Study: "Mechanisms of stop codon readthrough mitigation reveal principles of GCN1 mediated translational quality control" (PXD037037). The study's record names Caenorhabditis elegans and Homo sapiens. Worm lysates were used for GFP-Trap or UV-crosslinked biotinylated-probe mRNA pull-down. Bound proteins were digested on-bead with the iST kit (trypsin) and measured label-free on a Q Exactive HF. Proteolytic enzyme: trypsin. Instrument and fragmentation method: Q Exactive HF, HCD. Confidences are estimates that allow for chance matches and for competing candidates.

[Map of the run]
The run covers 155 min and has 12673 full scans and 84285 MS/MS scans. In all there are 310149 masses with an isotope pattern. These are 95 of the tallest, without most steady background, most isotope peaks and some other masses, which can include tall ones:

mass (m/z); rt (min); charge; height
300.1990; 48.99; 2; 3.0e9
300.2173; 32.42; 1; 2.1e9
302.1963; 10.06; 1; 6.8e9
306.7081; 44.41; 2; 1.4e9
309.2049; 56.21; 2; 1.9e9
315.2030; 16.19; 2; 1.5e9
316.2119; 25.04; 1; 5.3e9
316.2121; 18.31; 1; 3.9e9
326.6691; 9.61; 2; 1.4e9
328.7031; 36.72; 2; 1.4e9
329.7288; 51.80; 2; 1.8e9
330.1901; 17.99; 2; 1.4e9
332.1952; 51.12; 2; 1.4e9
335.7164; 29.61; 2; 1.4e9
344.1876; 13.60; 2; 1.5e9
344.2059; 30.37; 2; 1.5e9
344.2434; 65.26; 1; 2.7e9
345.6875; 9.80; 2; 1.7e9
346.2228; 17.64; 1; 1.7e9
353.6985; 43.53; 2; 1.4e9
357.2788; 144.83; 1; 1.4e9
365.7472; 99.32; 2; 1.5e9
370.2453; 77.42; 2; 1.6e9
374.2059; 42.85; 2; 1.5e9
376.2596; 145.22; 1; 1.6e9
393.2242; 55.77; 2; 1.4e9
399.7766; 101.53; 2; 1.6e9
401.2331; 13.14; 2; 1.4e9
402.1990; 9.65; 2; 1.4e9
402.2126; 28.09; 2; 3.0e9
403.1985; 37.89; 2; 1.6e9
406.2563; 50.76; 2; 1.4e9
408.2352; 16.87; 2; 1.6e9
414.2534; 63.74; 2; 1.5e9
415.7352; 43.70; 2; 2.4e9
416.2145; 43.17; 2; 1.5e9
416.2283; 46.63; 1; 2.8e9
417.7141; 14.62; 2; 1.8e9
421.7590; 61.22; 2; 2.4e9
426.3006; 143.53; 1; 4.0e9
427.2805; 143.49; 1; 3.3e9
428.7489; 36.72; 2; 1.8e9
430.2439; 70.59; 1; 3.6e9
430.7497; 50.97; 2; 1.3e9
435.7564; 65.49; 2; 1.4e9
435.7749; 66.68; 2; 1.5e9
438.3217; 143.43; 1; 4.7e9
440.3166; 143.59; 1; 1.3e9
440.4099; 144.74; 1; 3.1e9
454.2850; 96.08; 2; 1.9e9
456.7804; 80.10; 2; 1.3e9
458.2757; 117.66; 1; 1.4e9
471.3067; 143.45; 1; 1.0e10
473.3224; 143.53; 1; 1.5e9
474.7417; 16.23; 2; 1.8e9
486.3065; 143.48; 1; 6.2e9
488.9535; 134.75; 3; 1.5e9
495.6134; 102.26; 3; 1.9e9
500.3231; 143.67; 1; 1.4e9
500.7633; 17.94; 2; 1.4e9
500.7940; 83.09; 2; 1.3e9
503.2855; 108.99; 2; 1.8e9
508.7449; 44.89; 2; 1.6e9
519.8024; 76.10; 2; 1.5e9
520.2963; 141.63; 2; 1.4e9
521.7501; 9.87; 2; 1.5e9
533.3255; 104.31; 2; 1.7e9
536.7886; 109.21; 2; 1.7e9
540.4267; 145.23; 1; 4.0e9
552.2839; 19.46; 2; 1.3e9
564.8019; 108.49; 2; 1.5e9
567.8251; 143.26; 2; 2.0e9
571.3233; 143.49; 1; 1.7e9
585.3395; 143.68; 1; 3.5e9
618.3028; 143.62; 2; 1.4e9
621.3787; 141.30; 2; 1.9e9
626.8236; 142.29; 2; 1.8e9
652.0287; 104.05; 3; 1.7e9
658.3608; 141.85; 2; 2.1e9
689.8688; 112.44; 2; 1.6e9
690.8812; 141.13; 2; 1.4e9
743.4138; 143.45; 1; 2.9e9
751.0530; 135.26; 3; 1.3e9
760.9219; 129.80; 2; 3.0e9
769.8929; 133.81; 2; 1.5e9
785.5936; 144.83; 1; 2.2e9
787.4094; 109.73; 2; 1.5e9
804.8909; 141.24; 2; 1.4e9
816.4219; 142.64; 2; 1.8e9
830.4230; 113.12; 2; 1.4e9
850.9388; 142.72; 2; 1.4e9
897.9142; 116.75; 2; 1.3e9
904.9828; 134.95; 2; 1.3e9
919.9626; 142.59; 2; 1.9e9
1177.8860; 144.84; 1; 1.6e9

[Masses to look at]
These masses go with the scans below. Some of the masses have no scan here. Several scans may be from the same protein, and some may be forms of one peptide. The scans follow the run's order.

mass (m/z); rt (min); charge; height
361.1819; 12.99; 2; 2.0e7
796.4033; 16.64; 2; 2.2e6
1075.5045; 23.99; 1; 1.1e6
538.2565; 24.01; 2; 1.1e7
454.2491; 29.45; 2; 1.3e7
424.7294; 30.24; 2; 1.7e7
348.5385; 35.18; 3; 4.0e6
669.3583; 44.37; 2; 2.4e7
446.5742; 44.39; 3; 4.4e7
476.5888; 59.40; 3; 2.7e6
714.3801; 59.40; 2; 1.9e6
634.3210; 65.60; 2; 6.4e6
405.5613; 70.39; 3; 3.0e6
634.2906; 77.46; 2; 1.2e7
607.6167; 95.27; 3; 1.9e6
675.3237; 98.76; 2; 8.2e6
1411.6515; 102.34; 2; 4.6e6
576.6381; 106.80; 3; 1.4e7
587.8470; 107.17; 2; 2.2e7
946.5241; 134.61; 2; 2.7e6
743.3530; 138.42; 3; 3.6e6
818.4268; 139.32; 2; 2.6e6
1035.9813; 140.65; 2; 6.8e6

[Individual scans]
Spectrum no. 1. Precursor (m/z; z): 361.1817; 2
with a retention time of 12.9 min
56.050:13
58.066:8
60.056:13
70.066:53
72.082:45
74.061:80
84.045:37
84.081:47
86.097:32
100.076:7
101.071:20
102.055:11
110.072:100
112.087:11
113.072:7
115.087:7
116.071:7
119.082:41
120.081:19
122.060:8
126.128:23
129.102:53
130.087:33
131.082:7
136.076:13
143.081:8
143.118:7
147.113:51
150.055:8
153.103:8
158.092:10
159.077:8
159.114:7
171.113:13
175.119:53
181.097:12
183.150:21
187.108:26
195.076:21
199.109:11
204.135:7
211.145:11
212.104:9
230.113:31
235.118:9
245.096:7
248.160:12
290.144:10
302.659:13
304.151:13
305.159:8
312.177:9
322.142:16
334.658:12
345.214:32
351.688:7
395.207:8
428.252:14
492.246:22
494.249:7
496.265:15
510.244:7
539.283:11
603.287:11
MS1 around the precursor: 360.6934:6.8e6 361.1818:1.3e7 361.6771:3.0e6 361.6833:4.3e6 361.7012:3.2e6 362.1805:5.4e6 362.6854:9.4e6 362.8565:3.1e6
Sequences that fit: no peptide assigned

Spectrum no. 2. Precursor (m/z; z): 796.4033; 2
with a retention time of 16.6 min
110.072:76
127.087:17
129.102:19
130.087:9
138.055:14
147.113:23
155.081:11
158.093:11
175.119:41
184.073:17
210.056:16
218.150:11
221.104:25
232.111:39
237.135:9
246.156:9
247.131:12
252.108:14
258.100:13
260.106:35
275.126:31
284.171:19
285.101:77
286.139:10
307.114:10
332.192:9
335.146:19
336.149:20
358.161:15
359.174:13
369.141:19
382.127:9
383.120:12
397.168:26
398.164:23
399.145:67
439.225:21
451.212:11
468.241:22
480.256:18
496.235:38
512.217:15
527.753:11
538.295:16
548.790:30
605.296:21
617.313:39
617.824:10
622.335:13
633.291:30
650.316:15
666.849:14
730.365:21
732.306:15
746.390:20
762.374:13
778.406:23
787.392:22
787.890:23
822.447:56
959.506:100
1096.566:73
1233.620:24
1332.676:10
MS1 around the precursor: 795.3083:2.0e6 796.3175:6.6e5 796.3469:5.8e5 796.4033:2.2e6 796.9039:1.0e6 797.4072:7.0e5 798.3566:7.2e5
Sequences that fit:
1) C[Carbamidomethyl]VVHHHGQVVYTR, probability 99%
Protein: Small ribosomal subunit protein eS25 (rps-25, P52821)
Fragment ions:
175.119 → y1
439.225 → y3
538.295 → y4
822.447 → y7
959.506 → y8
480.256 → y8²⁺
1096.566 → y9
548.790 → y9²⁺
1233.620 → y10
617.313 → y10²⁺
1332.676 → y11
666.849 → y11²⁺
260.106 → b2
359.174 → b3
496.235 → b4
633.291 → b5
527.753 → b9²⁺
158.093 → y1-NH3
232.111 → a2
468.241 → a4
605.296 → a5
787.392 → prec-H2O²⁺
787.890 → prec-NH3²⁺
237.135 → int(VH)
247.131 → int(HH-CO)
275.126 → int(HH)
110.072 → immonium H

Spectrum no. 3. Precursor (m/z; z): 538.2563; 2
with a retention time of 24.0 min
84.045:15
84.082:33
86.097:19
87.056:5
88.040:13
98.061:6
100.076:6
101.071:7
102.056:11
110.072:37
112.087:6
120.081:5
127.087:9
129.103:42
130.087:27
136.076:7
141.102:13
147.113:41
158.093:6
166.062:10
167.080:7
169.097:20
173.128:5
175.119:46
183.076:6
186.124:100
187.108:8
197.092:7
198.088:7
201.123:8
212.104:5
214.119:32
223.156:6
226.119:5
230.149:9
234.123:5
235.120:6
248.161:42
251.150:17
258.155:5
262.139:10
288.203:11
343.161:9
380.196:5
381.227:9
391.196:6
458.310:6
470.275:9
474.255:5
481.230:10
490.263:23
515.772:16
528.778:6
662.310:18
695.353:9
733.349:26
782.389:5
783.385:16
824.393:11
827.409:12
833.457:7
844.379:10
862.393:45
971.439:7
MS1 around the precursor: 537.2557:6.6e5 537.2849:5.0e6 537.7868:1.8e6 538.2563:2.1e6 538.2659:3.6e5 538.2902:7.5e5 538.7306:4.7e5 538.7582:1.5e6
Sequences that fit:
1) NVEAGDVSER, probability 99%
Protein: Polypeptide N-acetylgalactosaminyltransferase 3 (gly-3, P34678)
Fragment ions:
175.119 → y1
391.196 → y3
490.263 → y4
662.310 → y6
733.349 → y7
862.393 → y8
481.230 → y9²⁺
214.119 → b2
343.161 → b3
158.093 → y1-NH3
844.379 → y8-H2O
197.092 → b2-NH3
87.056 → a1
186.124 → a2
84.045 → immonium E-H2O
88.040 → immonium D
102.056 → immonium E
112.087 → immonium R-NH3

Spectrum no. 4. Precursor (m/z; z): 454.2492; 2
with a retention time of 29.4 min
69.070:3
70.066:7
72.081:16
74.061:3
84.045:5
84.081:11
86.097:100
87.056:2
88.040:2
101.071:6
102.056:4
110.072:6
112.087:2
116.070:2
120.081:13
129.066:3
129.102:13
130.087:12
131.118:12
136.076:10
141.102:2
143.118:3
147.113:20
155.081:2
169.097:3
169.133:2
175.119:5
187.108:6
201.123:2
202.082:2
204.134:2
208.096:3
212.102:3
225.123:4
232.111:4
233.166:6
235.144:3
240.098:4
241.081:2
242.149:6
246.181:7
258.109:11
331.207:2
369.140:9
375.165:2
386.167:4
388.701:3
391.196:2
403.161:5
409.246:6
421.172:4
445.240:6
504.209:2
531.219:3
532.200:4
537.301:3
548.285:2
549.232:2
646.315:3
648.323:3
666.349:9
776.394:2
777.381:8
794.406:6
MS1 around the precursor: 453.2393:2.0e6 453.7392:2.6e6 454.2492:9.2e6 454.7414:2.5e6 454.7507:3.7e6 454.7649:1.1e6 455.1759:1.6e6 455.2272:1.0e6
Sequences that fit:
1) IQEQYVK, probability 99%
Protein: T20D4.11-like domain-containing protein (CELE_T13F3.6, O18089)
Fragment ions:
147.113 → y1
246.181 → y2
409.246 → y3
537.301 → y4
666.349 → y5
794.406 → y6
242.149 → b2
129.102 → y1-H2O
130.087 → y1-NH3
776.394 → y6-H2O
777.381 → y6-NH3
388.701 → y6-H2O²⁺
225.123 → b2-NH3
445.240 → prec-H2O²⁺
240.098 → int(QE-H2O)
258.109 → int(QE)
386.167 → int(QEQ)
391.196 → int(QYV)
403.161 → int(EQY-H2O)
421.172 → int(EQY)
549.232 → int(QEQY)
72.081 → immonium V
84.045 → immonium E-H2O
84.081 → immonium K-NH3
86.097 → immonium L/I
101.071 → immonium Q
102.056 → immonium E
136.076 → immonium Y

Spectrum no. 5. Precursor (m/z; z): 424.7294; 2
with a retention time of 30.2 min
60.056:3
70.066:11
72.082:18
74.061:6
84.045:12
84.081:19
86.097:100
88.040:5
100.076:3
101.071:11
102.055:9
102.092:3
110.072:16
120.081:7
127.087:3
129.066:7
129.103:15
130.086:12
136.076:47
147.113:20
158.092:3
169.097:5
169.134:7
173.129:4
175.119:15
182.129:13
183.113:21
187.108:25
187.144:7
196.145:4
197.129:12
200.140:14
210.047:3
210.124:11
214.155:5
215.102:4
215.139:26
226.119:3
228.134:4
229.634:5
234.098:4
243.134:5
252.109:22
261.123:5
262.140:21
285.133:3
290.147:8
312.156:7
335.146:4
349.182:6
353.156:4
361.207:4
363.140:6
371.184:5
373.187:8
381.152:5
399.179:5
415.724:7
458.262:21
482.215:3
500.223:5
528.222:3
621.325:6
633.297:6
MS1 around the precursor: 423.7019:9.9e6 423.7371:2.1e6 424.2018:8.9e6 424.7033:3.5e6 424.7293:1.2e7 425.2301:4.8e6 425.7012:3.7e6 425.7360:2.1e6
Sequences that fit:
1) QVYPVDK, probability 90%
Protein: Polypeptide N-acetylgalactosaminyltransferase 3 (gly-3, P34678)
Fragment ions:
147.113 → y1
262.140 → y2
361.207 → y3
458.262 → y4
229.634 → y4²⁺
621.325 → y5
228.134 → b2
129.103 → y1-H2O
130.086 → y1-NH3
210.124 → b2-H2O
373.187 → b3-H2O
101.071 → a1
200.140 → a2
415.724 → prec-H2O²⁺
312.156 → int(PVD)
70.066 → immonium P
72.082 → immonium V
84.045 → immonium Q-NH3
84.081 → immonium K-NH3
88.040 → immonium D
136.076 → immonium Y

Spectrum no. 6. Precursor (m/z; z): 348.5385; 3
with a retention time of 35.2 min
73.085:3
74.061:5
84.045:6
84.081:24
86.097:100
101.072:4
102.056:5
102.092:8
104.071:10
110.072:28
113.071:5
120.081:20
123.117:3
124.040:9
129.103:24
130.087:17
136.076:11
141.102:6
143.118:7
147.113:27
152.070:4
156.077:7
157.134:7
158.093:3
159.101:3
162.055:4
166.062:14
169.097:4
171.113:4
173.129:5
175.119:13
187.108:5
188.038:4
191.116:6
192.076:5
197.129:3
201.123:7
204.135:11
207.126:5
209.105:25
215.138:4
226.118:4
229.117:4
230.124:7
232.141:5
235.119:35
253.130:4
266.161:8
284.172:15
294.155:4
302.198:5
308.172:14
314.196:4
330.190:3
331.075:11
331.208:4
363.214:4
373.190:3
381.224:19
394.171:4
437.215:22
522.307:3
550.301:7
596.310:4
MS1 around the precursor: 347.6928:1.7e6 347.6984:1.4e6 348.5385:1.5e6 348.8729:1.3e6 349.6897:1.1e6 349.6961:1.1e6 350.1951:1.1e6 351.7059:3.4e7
Sequences that fit:
1) AHVELLPHK, probability 99%
Protein: ABC transmembrane type-1 domain-containing protein (mrp-3, Q19048)
Fragment ions:
147.113 → y1
74.061 → y1²⁺
284.172 → y2
381.224 → y3
191.116 → y3²⁺
209.105 → b2
308.172 → b3
437.215 → b4
550.301 → b5
129.103 → y1-H2O
130.087 → y1-NH3
266.161 → y2-H2O
363.214 → y3-H2O
522.307 → prec²⁺
201.123 → int(VE-CO)
207.126 → int(PH-CO)
229.117 → int(VE)
235.119 → int(PH)
84.045 → immonium E-H2O
84.081 → immonium K-NH3
86.097 → immonium L/I
102.056 → immonium E
110.072 → immonium H

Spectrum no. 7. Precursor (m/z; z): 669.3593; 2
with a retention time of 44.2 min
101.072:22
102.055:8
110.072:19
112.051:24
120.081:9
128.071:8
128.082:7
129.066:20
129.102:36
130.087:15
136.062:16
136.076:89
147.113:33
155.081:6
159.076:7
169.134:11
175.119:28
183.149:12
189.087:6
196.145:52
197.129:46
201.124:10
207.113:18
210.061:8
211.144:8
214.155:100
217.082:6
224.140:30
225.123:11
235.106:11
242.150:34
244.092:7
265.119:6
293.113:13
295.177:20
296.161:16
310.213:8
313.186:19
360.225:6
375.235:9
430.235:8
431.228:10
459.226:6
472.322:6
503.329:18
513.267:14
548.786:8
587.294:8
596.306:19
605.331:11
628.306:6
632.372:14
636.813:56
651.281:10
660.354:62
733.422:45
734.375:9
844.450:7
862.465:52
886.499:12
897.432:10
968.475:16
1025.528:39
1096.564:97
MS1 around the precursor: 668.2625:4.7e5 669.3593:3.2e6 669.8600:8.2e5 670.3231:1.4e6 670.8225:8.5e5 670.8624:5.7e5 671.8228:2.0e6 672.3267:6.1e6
Sequences that fit:
1) QIAYETESLRK, probability 99%
Protein: Nematode cuticle collagen N-terminal domain-containing protein (col-160, Q20921)
Fragment ions:
147.113 → y1
503.329 → y4
632.372 → y5
733.422 → y6
862.465 → y7
1025.528 → y8
513.267 → y8²⁺
1096.564 → y9
548.786 → y9²⁺
605.331 → y10²⁺
242.150 → b2
313.186 → b3
596.306 → b10²⁺
129.102 → y1-H2O
130.087 → y1-NH3
844.450 → y7-H2O
224.140 → b2-H2O
225.123 → b2-NH3
295.177 → b3-H2O
296.161 → b3-NH3
459.226 → b4-NH3
101.072 → a1
214.155 → a2
660.354 → prec-H2O²⁺
189.087 → int(ES-CO)
201.124 → int(SL)
207.113 → int(AY-CO)
217.082 → int(ES)
235.106 → int(AY)
265.119 → int(YE-CO)
293.113 → int(YE)
102.055 → immonium E
136.076 → immonium Y

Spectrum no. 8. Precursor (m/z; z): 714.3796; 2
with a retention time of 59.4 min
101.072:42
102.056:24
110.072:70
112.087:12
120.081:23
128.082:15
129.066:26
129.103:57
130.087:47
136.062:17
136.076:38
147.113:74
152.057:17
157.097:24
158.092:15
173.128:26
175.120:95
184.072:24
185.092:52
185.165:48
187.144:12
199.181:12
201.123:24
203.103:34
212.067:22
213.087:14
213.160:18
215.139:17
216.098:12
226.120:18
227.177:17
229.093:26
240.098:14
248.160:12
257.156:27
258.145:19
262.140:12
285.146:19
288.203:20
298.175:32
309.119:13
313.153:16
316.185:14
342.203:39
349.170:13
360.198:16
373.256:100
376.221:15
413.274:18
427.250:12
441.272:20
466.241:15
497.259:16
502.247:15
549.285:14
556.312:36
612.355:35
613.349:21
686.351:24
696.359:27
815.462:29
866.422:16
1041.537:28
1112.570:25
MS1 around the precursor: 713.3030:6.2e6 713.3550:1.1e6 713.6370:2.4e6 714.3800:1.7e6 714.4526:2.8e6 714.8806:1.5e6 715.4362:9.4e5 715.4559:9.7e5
Sequences that fit:
1) TTLAGANIHSISDK, probability 99%
Protein: COP9 signalosome complex subunit 1 (csn-1, Q9GS00)
Fragment ions:
147.113 → y1
262.140 → y2
349.170 → y3
549.285 → y5
686.351 → y6
1041.537 → y10
1112.570 → y11
203.103 → b2
316.185 → b3
129.103 → y1-H2O
130.087 → y1-NH3
185.092 → b2-H2O
298.175 → b3-H2O
110.072 → immonium H

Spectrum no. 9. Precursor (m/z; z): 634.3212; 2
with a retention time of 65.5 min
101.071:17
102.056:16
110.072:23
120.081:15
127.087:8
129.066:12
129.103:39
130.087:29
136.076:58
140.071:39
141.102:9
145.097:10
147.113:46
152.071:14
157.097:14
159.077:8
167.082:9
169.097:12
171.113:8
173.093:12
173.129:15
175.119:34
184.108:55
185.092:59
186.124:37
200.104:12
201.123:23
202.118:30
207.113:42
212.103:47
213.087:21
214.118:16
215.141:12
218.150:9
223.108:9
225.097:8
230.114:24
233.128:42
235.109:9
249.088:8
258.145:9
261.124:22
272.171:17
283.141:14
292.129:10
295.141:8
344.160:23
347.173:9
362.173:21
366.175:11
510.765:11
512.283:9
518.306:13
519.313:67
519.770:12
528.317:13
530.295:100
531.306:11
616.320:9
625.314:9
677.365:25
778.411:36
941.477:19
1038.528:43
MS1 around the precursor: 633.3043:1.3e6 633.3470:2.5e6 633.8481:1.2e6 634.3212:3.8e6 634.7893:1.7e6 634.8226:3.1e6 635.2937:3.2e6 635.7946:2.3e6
Sequences that fit:
1) QTPYTFPGGTAK, probability 99%
Protein: Polypeptide N-acetylgalactosaminyltransferase 3 (gly-3, P34678)
Fragment ions:
147.113 → y1
218.150 → y2
530.295 → y6
677.365 → y7
778.411 → y8
941.477 → y9
1038.528 → y10
519.770 → y10²⁺
230.114 → b2
129.103 → y1-H2O
130.087 → y1-NH3
201.123 → y2-NH3
512.283 → y6-H2O
510.765 → y10-H2O²⁺
212.103 → b2-H2O
213.087 → b2-NH3
101.071 → a1
202.118 → a2
625.314 → prec-H2O²⁺
145.097 → int(TA-CO)
159.077 → int(GT)
173.093 → int(TA)
233.128 → int(PY-CO)
261.124 → int(PY)
344.160 → int(TPY-H2O)
362.173 → int(TPY)
120.081 → immonium F
136.076 → immonium Y

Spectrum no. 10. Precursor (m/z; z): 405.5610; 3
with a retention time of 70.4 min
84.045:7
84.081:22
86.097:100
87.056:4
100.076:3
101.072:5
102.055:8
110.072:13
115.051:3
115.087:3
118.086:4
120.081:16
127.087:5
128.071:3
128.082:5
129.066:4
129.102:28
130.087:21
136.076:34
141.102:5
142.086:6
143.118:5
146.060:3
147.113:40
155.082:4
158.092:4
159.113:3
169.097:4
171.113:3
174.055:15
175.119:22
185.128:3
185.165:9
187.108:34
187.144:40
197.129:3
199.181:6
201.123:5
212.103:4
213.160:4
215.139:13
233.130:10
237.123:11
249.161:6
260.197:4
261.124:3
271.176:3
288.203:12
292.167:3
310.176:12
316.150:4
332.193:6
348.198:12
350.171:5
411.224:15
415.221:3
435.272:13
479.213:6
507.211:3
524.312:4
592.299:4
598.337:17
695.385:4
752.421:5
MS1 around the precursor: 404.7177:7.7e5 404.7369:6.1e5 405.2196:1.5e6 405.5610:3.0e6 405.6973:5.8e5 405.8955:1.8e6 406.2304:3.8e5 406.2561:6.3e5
Sequences that fit:
1) LYK[Carboxymethyl]EVITYK, probability 70%
Protein: Small ribosomal subunit protein eS25 (rps-25, P52821), if the peptide is right
Fragment ions:
147.113 → y1
310.176 → y2
411.224 → y3
524.312 → y4
752.421 → y6
592.299 → b4
129.102 → y1-H2O
130.087 → y1-NH3
292.167 → y2-H2O
249.161 → a2
415.221 → int(K[Carboxymethyl]EV)
479.213 → int(YK[Carboxymethyl]E)
84.045 → immonium E-H2O
84.081 → immonium K-NH3
86.097 → immonium L/I
102.055 → immonium E
136.076 → immonium Y

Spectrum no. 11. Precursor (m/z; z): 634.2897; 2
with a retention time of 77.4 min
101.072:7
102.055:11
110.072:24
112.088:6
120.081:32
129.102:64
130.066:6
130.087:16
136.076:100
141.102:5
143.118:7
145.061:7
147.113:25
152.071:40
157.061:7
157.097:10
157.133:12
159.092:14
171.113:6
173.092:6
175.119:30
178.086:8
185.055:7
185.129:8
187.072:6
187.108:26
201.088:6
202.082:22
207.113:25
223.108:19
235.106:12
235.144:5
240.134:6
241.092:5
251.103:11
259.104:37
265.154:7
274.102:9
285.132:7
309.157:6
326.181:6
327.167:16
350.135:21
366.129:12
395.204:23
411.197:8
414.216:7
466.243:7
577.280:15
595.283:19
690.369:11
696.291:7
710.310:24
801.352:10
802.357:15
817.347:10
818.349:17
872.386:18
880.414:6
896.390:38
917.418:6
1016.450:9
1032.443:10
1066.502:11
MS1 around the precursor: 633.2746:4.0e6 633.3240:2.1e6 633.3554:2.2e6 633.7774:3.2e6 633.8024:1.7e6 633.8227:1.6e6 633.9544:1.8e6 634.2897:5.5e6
Sequences that fit:
1) SNGLWDEYQR, probability 99%
Protein: Nematode cuticle collagen N-terminal domain-containing protein (col-160, Q20921)
Fragment ions:
175.119 → y1
466.243 → y3
595.283 → y4
710.310 → y5
896.390 → y6
1066.502 → y8
202.082 → b2
259.104 → b3
185.055 → b2-NH3
241.092 → b3-H2O
101.072 → immonium Q
102.055 → immonium E
112.088 → immonium R-NH3
136.076 → immonium Y
159.092 → immonium W

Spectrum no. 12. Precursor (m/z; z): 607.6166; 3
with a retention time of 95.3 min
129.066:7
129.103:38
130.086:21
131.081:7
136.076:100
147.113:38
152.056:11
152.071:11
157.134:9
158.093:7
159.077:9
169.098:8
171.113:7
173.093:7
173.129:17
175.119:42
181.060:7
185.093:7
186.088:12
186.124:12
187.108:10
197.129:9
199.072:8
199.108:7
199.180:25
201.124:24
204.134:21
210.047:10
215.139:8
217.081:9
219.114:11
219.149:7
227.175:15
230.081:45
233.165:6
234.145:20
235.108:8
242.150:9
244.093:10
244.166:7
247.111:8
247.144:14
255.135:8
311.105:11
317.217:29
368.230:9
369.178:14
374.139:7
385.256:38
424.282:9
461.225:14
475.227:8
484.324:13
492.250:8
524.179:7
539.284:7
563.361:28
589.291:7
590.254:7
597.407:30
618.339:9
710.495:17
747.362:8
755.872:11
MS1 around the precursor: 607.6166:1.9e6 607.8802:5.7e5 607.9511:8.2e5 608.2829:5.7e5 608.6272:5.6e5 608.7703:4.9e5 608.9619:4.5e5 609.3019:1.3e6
Sequences that fit:
1) YM[Oxidation]C[Carbamidomethyl]DESGDHLLVPLR, probability 99%
Protein: Regulator of chromosome condensation (ran-3, Q18211)
Fragment ions:
175.119 → y1
385.256 → y3
484.324 → y4
597.407 → y5
710.495 → y6
424.282 → y7²⁺
618.339 → y11²⁺
755.872 → y13²⁺
311.105 → b2
158.093 → y1-NH3
368.230 → y3-NH3
747.362 → y13-NH3²⁺
136.076 → immonium Y

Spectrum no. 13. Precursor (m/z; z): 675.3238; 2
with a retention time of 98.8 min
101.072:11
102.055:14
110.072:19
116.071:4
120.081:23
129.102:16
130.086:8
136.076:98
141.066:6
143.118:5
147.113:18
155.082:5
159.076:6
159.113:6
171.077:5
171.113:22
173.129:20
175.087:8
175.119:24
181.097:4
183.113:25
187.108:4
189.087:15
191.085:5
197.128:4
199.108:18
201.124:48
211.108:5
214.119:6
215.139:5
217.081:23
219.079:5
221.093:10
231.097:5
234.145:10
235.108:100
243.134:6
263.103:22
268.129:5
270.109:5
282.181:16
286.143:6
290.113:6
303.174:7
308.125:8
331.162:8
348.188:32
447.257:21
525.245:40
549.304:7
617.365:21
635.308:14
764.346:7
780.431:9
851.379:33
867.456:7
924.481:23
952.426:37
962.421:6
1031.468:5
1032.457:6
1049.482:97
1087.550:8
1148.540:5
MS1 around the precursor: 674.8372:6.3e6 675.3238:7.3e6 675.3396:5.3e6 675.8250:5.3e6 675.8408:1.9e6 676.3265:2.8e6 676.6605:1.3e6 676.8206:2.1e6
Sequences that fit:
1) DFYGSYGLVNSK, probability 99%
Protein: Aspartate--tRNA ligase, cytoplasmic (dars-1, Q03577)
Fragment ions:
147.113 → y1
234.145 → y2
348.188 → y3
447.257 → y4
617.365 → y6
780.431 → y7
867.456 → y8
924.481 → y9
1087.550 → y10
263.103 → b2
129.102 → y1-H2O
130.086 → y1-NH3
331.162 → y3-NH3
235.108 → a2
290.113 → int(YGS-H2O)
308.125 → int(YGS)
120.081 → immonium F
136.076 → immonium Y

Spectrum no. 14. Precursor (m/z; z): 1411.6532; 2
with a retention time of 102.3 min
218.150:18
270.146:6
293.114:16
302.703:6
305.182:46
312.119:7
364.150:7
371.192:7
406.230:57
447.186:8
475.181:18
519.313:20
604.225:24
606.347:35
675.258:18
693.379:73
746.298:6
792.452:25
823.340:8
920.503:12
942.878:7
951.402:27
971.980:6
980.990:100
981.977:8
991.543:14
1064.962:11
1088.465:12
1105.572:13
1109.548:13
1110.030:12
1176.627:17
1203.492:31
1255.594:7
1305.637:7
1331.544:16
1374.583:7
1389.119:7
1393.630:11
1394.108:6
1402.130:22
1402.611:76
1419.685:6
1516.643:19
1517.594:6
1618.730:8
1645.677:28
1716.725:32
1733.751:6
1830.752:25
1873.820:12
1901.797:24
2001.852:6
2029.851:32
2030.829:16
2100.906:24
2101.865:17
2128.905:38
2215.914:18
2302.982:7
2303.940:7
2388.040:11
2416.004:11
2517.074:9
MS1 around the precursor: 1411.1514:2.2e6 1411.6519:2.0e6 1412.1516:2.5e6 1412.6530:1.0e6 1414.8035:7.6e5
Sequences that fit: no peptide assigned

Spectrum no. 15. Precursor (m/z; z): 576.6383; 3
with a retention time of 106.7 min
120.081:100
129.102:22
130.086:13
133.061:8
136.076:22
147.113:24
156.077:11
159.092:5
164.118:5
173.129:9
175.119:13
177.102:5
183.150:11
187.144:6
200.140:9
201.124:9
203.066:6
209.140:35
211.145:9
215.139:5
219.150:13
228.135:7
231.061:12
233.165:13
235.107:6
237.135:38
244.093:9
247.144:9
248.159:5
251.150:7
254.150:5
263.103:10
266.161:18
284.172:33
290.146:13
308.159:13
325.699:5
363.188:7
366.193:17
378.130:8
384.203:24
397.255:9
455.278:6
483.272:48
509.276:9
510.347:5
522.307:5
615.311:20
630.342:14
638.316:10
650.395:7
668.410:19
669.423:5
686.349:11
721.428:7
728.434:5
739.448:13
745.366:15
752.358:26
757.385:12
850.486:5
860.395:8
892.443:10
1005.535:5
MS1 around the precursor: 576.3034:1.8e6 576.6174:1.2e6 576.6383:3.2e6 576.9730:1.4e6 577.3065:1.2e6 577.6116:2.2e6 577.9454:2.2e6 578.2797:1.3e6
Sequences that fit:
1) HVFVFDDQAGTLLHK as its M+1 isotope, probability 99%
Protein: Polypeptide N-acetylgalactosaminyltransferase 3 (gly-3, P34678)
Fragment ions:
147.113 → y1
284.172 → y2
397.255 → y3
668.410 → y6
739.448 → y7
237.135 → b2
384.203 → b3
483.272 → b4
630.342 → b5
745.366 → b6
860.395 → b7
129.102 → y1-H2O
130.086 → y1-NH3
266.161 → y2-H2O
650.395 → y6-H2O
850.486 → y8-NH3
366.193 → b3-H2O
209.140 → a2
455.278 → a4
187.144 → int(TL-CO)
203.066 → int(DD-CO)
215.139 → int(TL)
219.150 → int(VF-CO)
231.061 → int(DD)
235.107 → int(FD-CO)
244.093 → int(DQ)
247.144 → int(VF)
251.150 → int(LH)
263.103 → int(FD)
378.130 → int(FDD)
120.081 → immonium F

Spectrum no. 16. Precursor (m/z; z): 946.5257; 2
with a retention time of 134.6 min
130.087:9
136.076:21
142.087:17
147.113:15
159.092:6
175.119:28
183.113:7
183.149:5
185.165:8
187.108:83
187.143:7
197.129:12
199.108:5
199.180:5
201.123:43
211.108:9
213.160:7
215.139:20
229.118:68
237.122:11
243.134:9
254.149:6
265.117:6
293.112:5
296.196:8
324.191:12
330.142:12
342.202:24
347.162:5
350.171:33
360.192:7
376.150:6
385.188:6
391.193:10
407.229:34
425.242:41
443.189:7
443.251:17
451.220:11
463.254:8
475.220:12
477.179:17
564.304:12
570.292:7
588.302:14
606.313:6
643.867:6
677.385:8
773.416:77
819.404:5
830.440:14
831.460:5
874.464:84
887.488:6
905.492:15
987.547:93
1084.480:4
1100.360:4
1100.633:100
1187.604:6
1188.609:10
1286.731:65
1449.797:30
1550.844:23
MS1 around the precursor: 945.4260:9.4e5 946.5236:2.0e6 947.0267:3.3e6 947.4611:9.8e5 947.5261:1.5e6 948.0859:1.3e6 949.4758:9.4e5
Sequences that fit:
1) EVITYK[Carboxymethyl]LITPSVVSER, probability 75%
Protein: Small ribosomal subunit protein eS25 (rps-25, P52821), if the peptide is right
Fragment ions:
175.119 → y1
391.193 → y3
773.416 → y7
874.464 → y8
987.547 → y9
1100.633 → y10
1286.731 → y11
643.867 → y11²⁺
1449.797 → y12
1550.844 → y13
229.118 → b2
342.202 → b3
443.251 → b4
606.313 → b5
905.492 → b7
211.108 → b2-H2O
324.191 → b3-H2O
425.242 → b4-H2O
588.302 → b5-H2O
887.488 → b7-H2O
201.123 → a2
185.165 → int(VI-CO)
187.108 → int(SV)
187.143 → int(IT-CO)
197.129 → int(IT-H2O)
199.108 → int(TP)
213.160 → int(VI)
215.139 → int(IT)
237.122 → int(TY-CO)
265.117 → int(TY)
350.171 → int(YK[Carboxymethyl])
451.220 → int(TYK[Carboxymethyl])
463.254 → int(YK[Carboxymethyl]L)
564.304 → int(ITYK[Carboxymethyl])
136.076 → immonium Y

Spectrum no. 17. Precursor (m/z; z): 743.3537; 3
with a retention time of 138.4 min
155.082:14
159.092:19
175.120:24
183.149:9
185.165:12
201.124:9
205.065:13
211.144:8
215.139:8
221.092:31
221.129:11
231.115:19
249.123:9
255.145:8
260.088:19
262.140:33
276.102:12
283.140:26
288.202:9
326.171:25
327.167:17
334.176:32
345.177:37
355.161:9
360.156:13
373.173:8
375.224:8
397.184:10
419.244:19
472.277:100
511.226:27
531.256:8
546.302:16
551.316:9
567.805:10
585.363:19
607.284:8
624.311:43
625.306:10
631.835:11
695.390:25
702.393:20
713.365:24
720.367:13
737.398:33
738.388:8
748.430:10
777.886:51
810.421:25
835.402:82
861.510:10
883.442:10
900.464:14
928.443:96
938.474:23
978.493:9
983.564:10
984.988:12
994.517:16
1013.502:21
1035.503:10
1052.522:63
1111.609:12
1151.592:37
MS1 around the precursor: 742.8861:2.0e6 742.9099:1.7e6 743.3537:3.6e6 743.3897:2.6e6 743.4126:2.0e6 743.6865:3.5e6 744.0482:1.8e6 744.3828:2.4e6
Sequences that fit:
1) SN[Deamidated]GLWDEYQRFEGVSGVAGR, probability 98%
Protein: Nematode cuticle collagen N-terminal domain-containing protein (col-160, Q20921)
Fragment ions:
175.120 → y1
546.302 → y6
702.393 → y8
978.493 → y10
567.805 → y11²⁺
631.835 → y12²⁺
713.365 → y13²⁺
777.886 → y14²⁺
835.402 → y15²⁺
928.443 → y16²⁺
984.988 → y17²⁺
1013.502 → y18²⁺
260.088 → b3
373.173 → b4
355.161 → b4-H2O
345.177 → a4
159.092 → immonium W

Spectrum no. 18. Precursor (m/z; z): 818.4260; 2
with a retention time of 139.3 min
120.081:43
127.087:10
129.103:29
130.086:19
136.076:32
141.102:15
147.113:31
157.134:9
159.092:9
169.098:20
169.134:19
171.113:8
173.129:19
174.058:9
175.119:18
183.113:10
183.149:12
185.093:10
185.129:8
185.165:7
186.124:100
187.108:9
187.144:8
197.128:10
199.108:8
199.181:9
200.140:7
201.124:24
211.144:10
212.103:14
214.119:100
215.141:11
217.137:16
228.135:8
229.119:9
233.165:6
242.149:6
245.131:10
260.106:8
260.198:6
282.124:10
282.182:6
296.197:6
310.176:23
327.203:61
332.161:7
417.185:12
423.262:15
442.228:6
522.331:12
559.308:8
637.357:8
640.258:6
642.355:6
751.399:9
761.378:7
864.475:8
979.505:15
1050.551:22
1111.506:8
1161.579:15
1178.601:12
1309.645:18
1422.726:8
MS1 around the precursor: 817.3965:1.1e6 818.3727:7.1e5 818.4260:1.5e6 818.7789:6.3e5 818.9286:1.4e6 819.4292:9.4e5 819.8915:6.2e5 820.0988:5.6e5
Sequences that fit:
1) NVLMQADLNDVLYK, probability 99%
Protein: ABC transmembrane type-1 domain-containing protein (mrp-3, Q19048)
Fragment ions:
147.113 → y1
310.176 → y2
423.262 → y3
522.331 → y4
637.357 → y5
751.399 → y6
864.475 → y7
979.505 → y8
1050.551 → y9
1178.601 → y10
1309.645 → y11
1422.726 → y12
214.119 → b2
327.203 → b3
129.103 → y1-H2O
130.086 → y1-NH3
1161.579 → y10-NH3
186.124 → a2
200.140 → int(LN-CO)
201.124 → int(DL-CO)
217.137 → int(LM-CO)
228.135 → int(LN)
229.119 → int(DL)
245.131 → int(LM)
260.106 → int(MQ)
442.228 → int(LNDV)
136.076 → immonium Y

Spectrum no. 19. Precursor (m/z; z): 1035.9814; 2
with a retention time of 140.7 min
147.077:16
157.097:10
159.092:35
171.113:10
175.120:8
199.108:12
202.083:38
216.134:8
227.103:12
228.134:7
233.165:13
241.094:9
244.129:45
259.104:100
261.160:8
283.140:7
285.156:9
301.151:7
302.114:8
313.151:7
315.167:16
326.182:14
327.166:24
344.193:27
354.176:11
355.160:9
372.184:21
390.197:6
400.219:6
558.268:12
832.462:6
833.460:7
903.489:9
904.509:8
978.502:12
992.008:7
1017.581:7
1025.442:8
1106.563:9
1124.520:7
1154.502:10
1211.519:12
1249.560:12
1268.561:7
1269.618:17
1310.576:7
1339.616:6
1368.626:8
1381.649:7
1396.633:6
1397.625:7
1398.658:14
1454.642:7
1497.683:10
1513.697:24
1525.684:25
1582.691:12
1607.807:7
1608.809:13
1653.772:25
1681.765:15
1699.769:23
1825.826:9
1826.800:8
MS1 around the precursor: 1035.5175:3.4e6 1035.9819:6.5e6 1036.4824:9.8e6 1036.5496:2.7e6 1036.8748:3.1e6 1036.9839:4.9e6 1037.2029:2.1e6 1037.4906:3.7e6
Against scan 11, this peptide measures about 803.38 Da heavier. Shared peaks include scan 11's b2 and b3. Moved by the same mass: that scan's y1 to 978.502 (y10 here), y3 to 1269.618 (y12 here), y4 to 1398.658 (y13 here), y5 to 1513.697 (y14 here), y6 to 1699.769 (y15 here).
Sequences that fit:
1) SNGLWDEYQRFEGVSGVAG, probability 99%
Protein: Nematode cuticle collagen N-terminal domain-containing protein (col-160, Q20921)
Fragment ions:
147.077 → y2
390.197 → y5
978.502 → y10
1106.563 → y11
1269.618 → y12
1398.658 → y13
1513.697 → y14
1699.769 → y15
202.083 → b2
259.104 → b3
372.184 → b4
558.268 → b5
1249.560 → b10
1396.633 → b11
1525.684 → b12
1582.691 → b13
1681.765 → b14
1825.826 → b16
228.134 → y3-H2O
285.156 → y4-H2O
1381.649 → y13-NH3
241.094 → b3-H2O
354.176 → b4-H2O
355.160 → b4-NH3
344.193 → a4
1368.626 → a11
1497.683 → a12
1653.772 → a14
157.097 → int(GV)
171.113 → int(GL)
244.129 → int(GVS)
301.151 → int(GVSG)
302.114 → int(WD)
315.167 → int(SGVA)
159.092 → immonium W
1397.625 → b11+i

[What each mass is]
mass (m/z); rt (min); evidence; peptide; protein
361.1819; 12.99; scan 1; unknown; -
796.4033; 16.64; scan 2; C[Carbamidomethyl]VVHHHGQVVYTR; rps-25
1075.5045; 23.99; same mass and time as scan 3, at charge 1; NVEAGDVSER; gly-3
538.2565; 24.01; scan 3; NVEAGDVSER; gly-3
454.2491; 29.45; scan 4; IQEQYVK; T20D4.11-like domain-containing protein (O18089)
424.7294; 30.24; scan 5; QVYPVDK; gly-3
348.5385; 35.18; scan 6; AHVELLPHK; mrp-3
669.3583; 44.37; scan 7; QIAYETESLRK; col-160
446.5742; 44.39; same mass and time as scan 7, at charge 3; QIAYETESLRK; col-160
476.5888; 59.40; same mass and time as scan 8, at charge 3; TTLAGANIHSISDK; csn-1
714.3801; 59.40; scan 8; TTLAGANIHSISDK; csn-1
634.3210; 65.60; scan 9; QTPYTFPGGTAK; gly-3
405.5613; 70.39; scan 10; LYK[Carboxymethyl]EVITYK (uncertain); rps-25, if the peptide is right
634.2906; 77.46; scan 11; SNGLWDEYQR; col-160
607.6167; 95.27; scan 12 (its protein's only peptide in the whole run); YM[Oxidation]C[Carbamidomethyl]DESGDHLLVPLR; ran-3 (rests on one peptide)
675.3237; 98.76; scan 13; DFYGSYGLVNSK; dars-1
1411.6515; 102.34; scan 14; unknown; -
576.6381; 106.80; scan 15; HVFVFDDQAGTLLHK as its M+1 isotope; gly-3
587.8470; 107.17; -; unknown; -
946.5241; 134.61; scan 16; EVITYK[Carboxymethyl]LITPSVVSER (uncertain); rps-25, if the peptide is right
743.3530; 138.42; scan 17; SN[Deamidated]GLWDEYQRFEGVSGVAGR; col-160
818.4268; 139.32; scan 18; NVLMQADLNDVLYK; mrp-3
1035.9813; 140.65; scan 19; SNGLWDEYQRFEGVSGVAG; col-160

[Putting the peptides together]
- Scans 3, 5, 9 and 15: 4 peptides of Polypeptide N-acetylgalactosaminyltransferase 3 (gly-3, P34678). These scans cover residues 83-89, 403-414, 444-453 and 563-577 of its 612 residues.
- Scans 6 and 18: 2 peptides of ABC transmembrane type-1 domain-containing protein (mrp-3, Q19048). These scans cover residues 711-724 and 1382-1390 of its 1505 residues.
- Scans 7, 11, 17 and 19: 4 peptides of Nematode cuticle collagen N-terminal domain-containing protein (col-160, Q20921). These scans cover residues 8-18 and 63-82 of its 317 residues.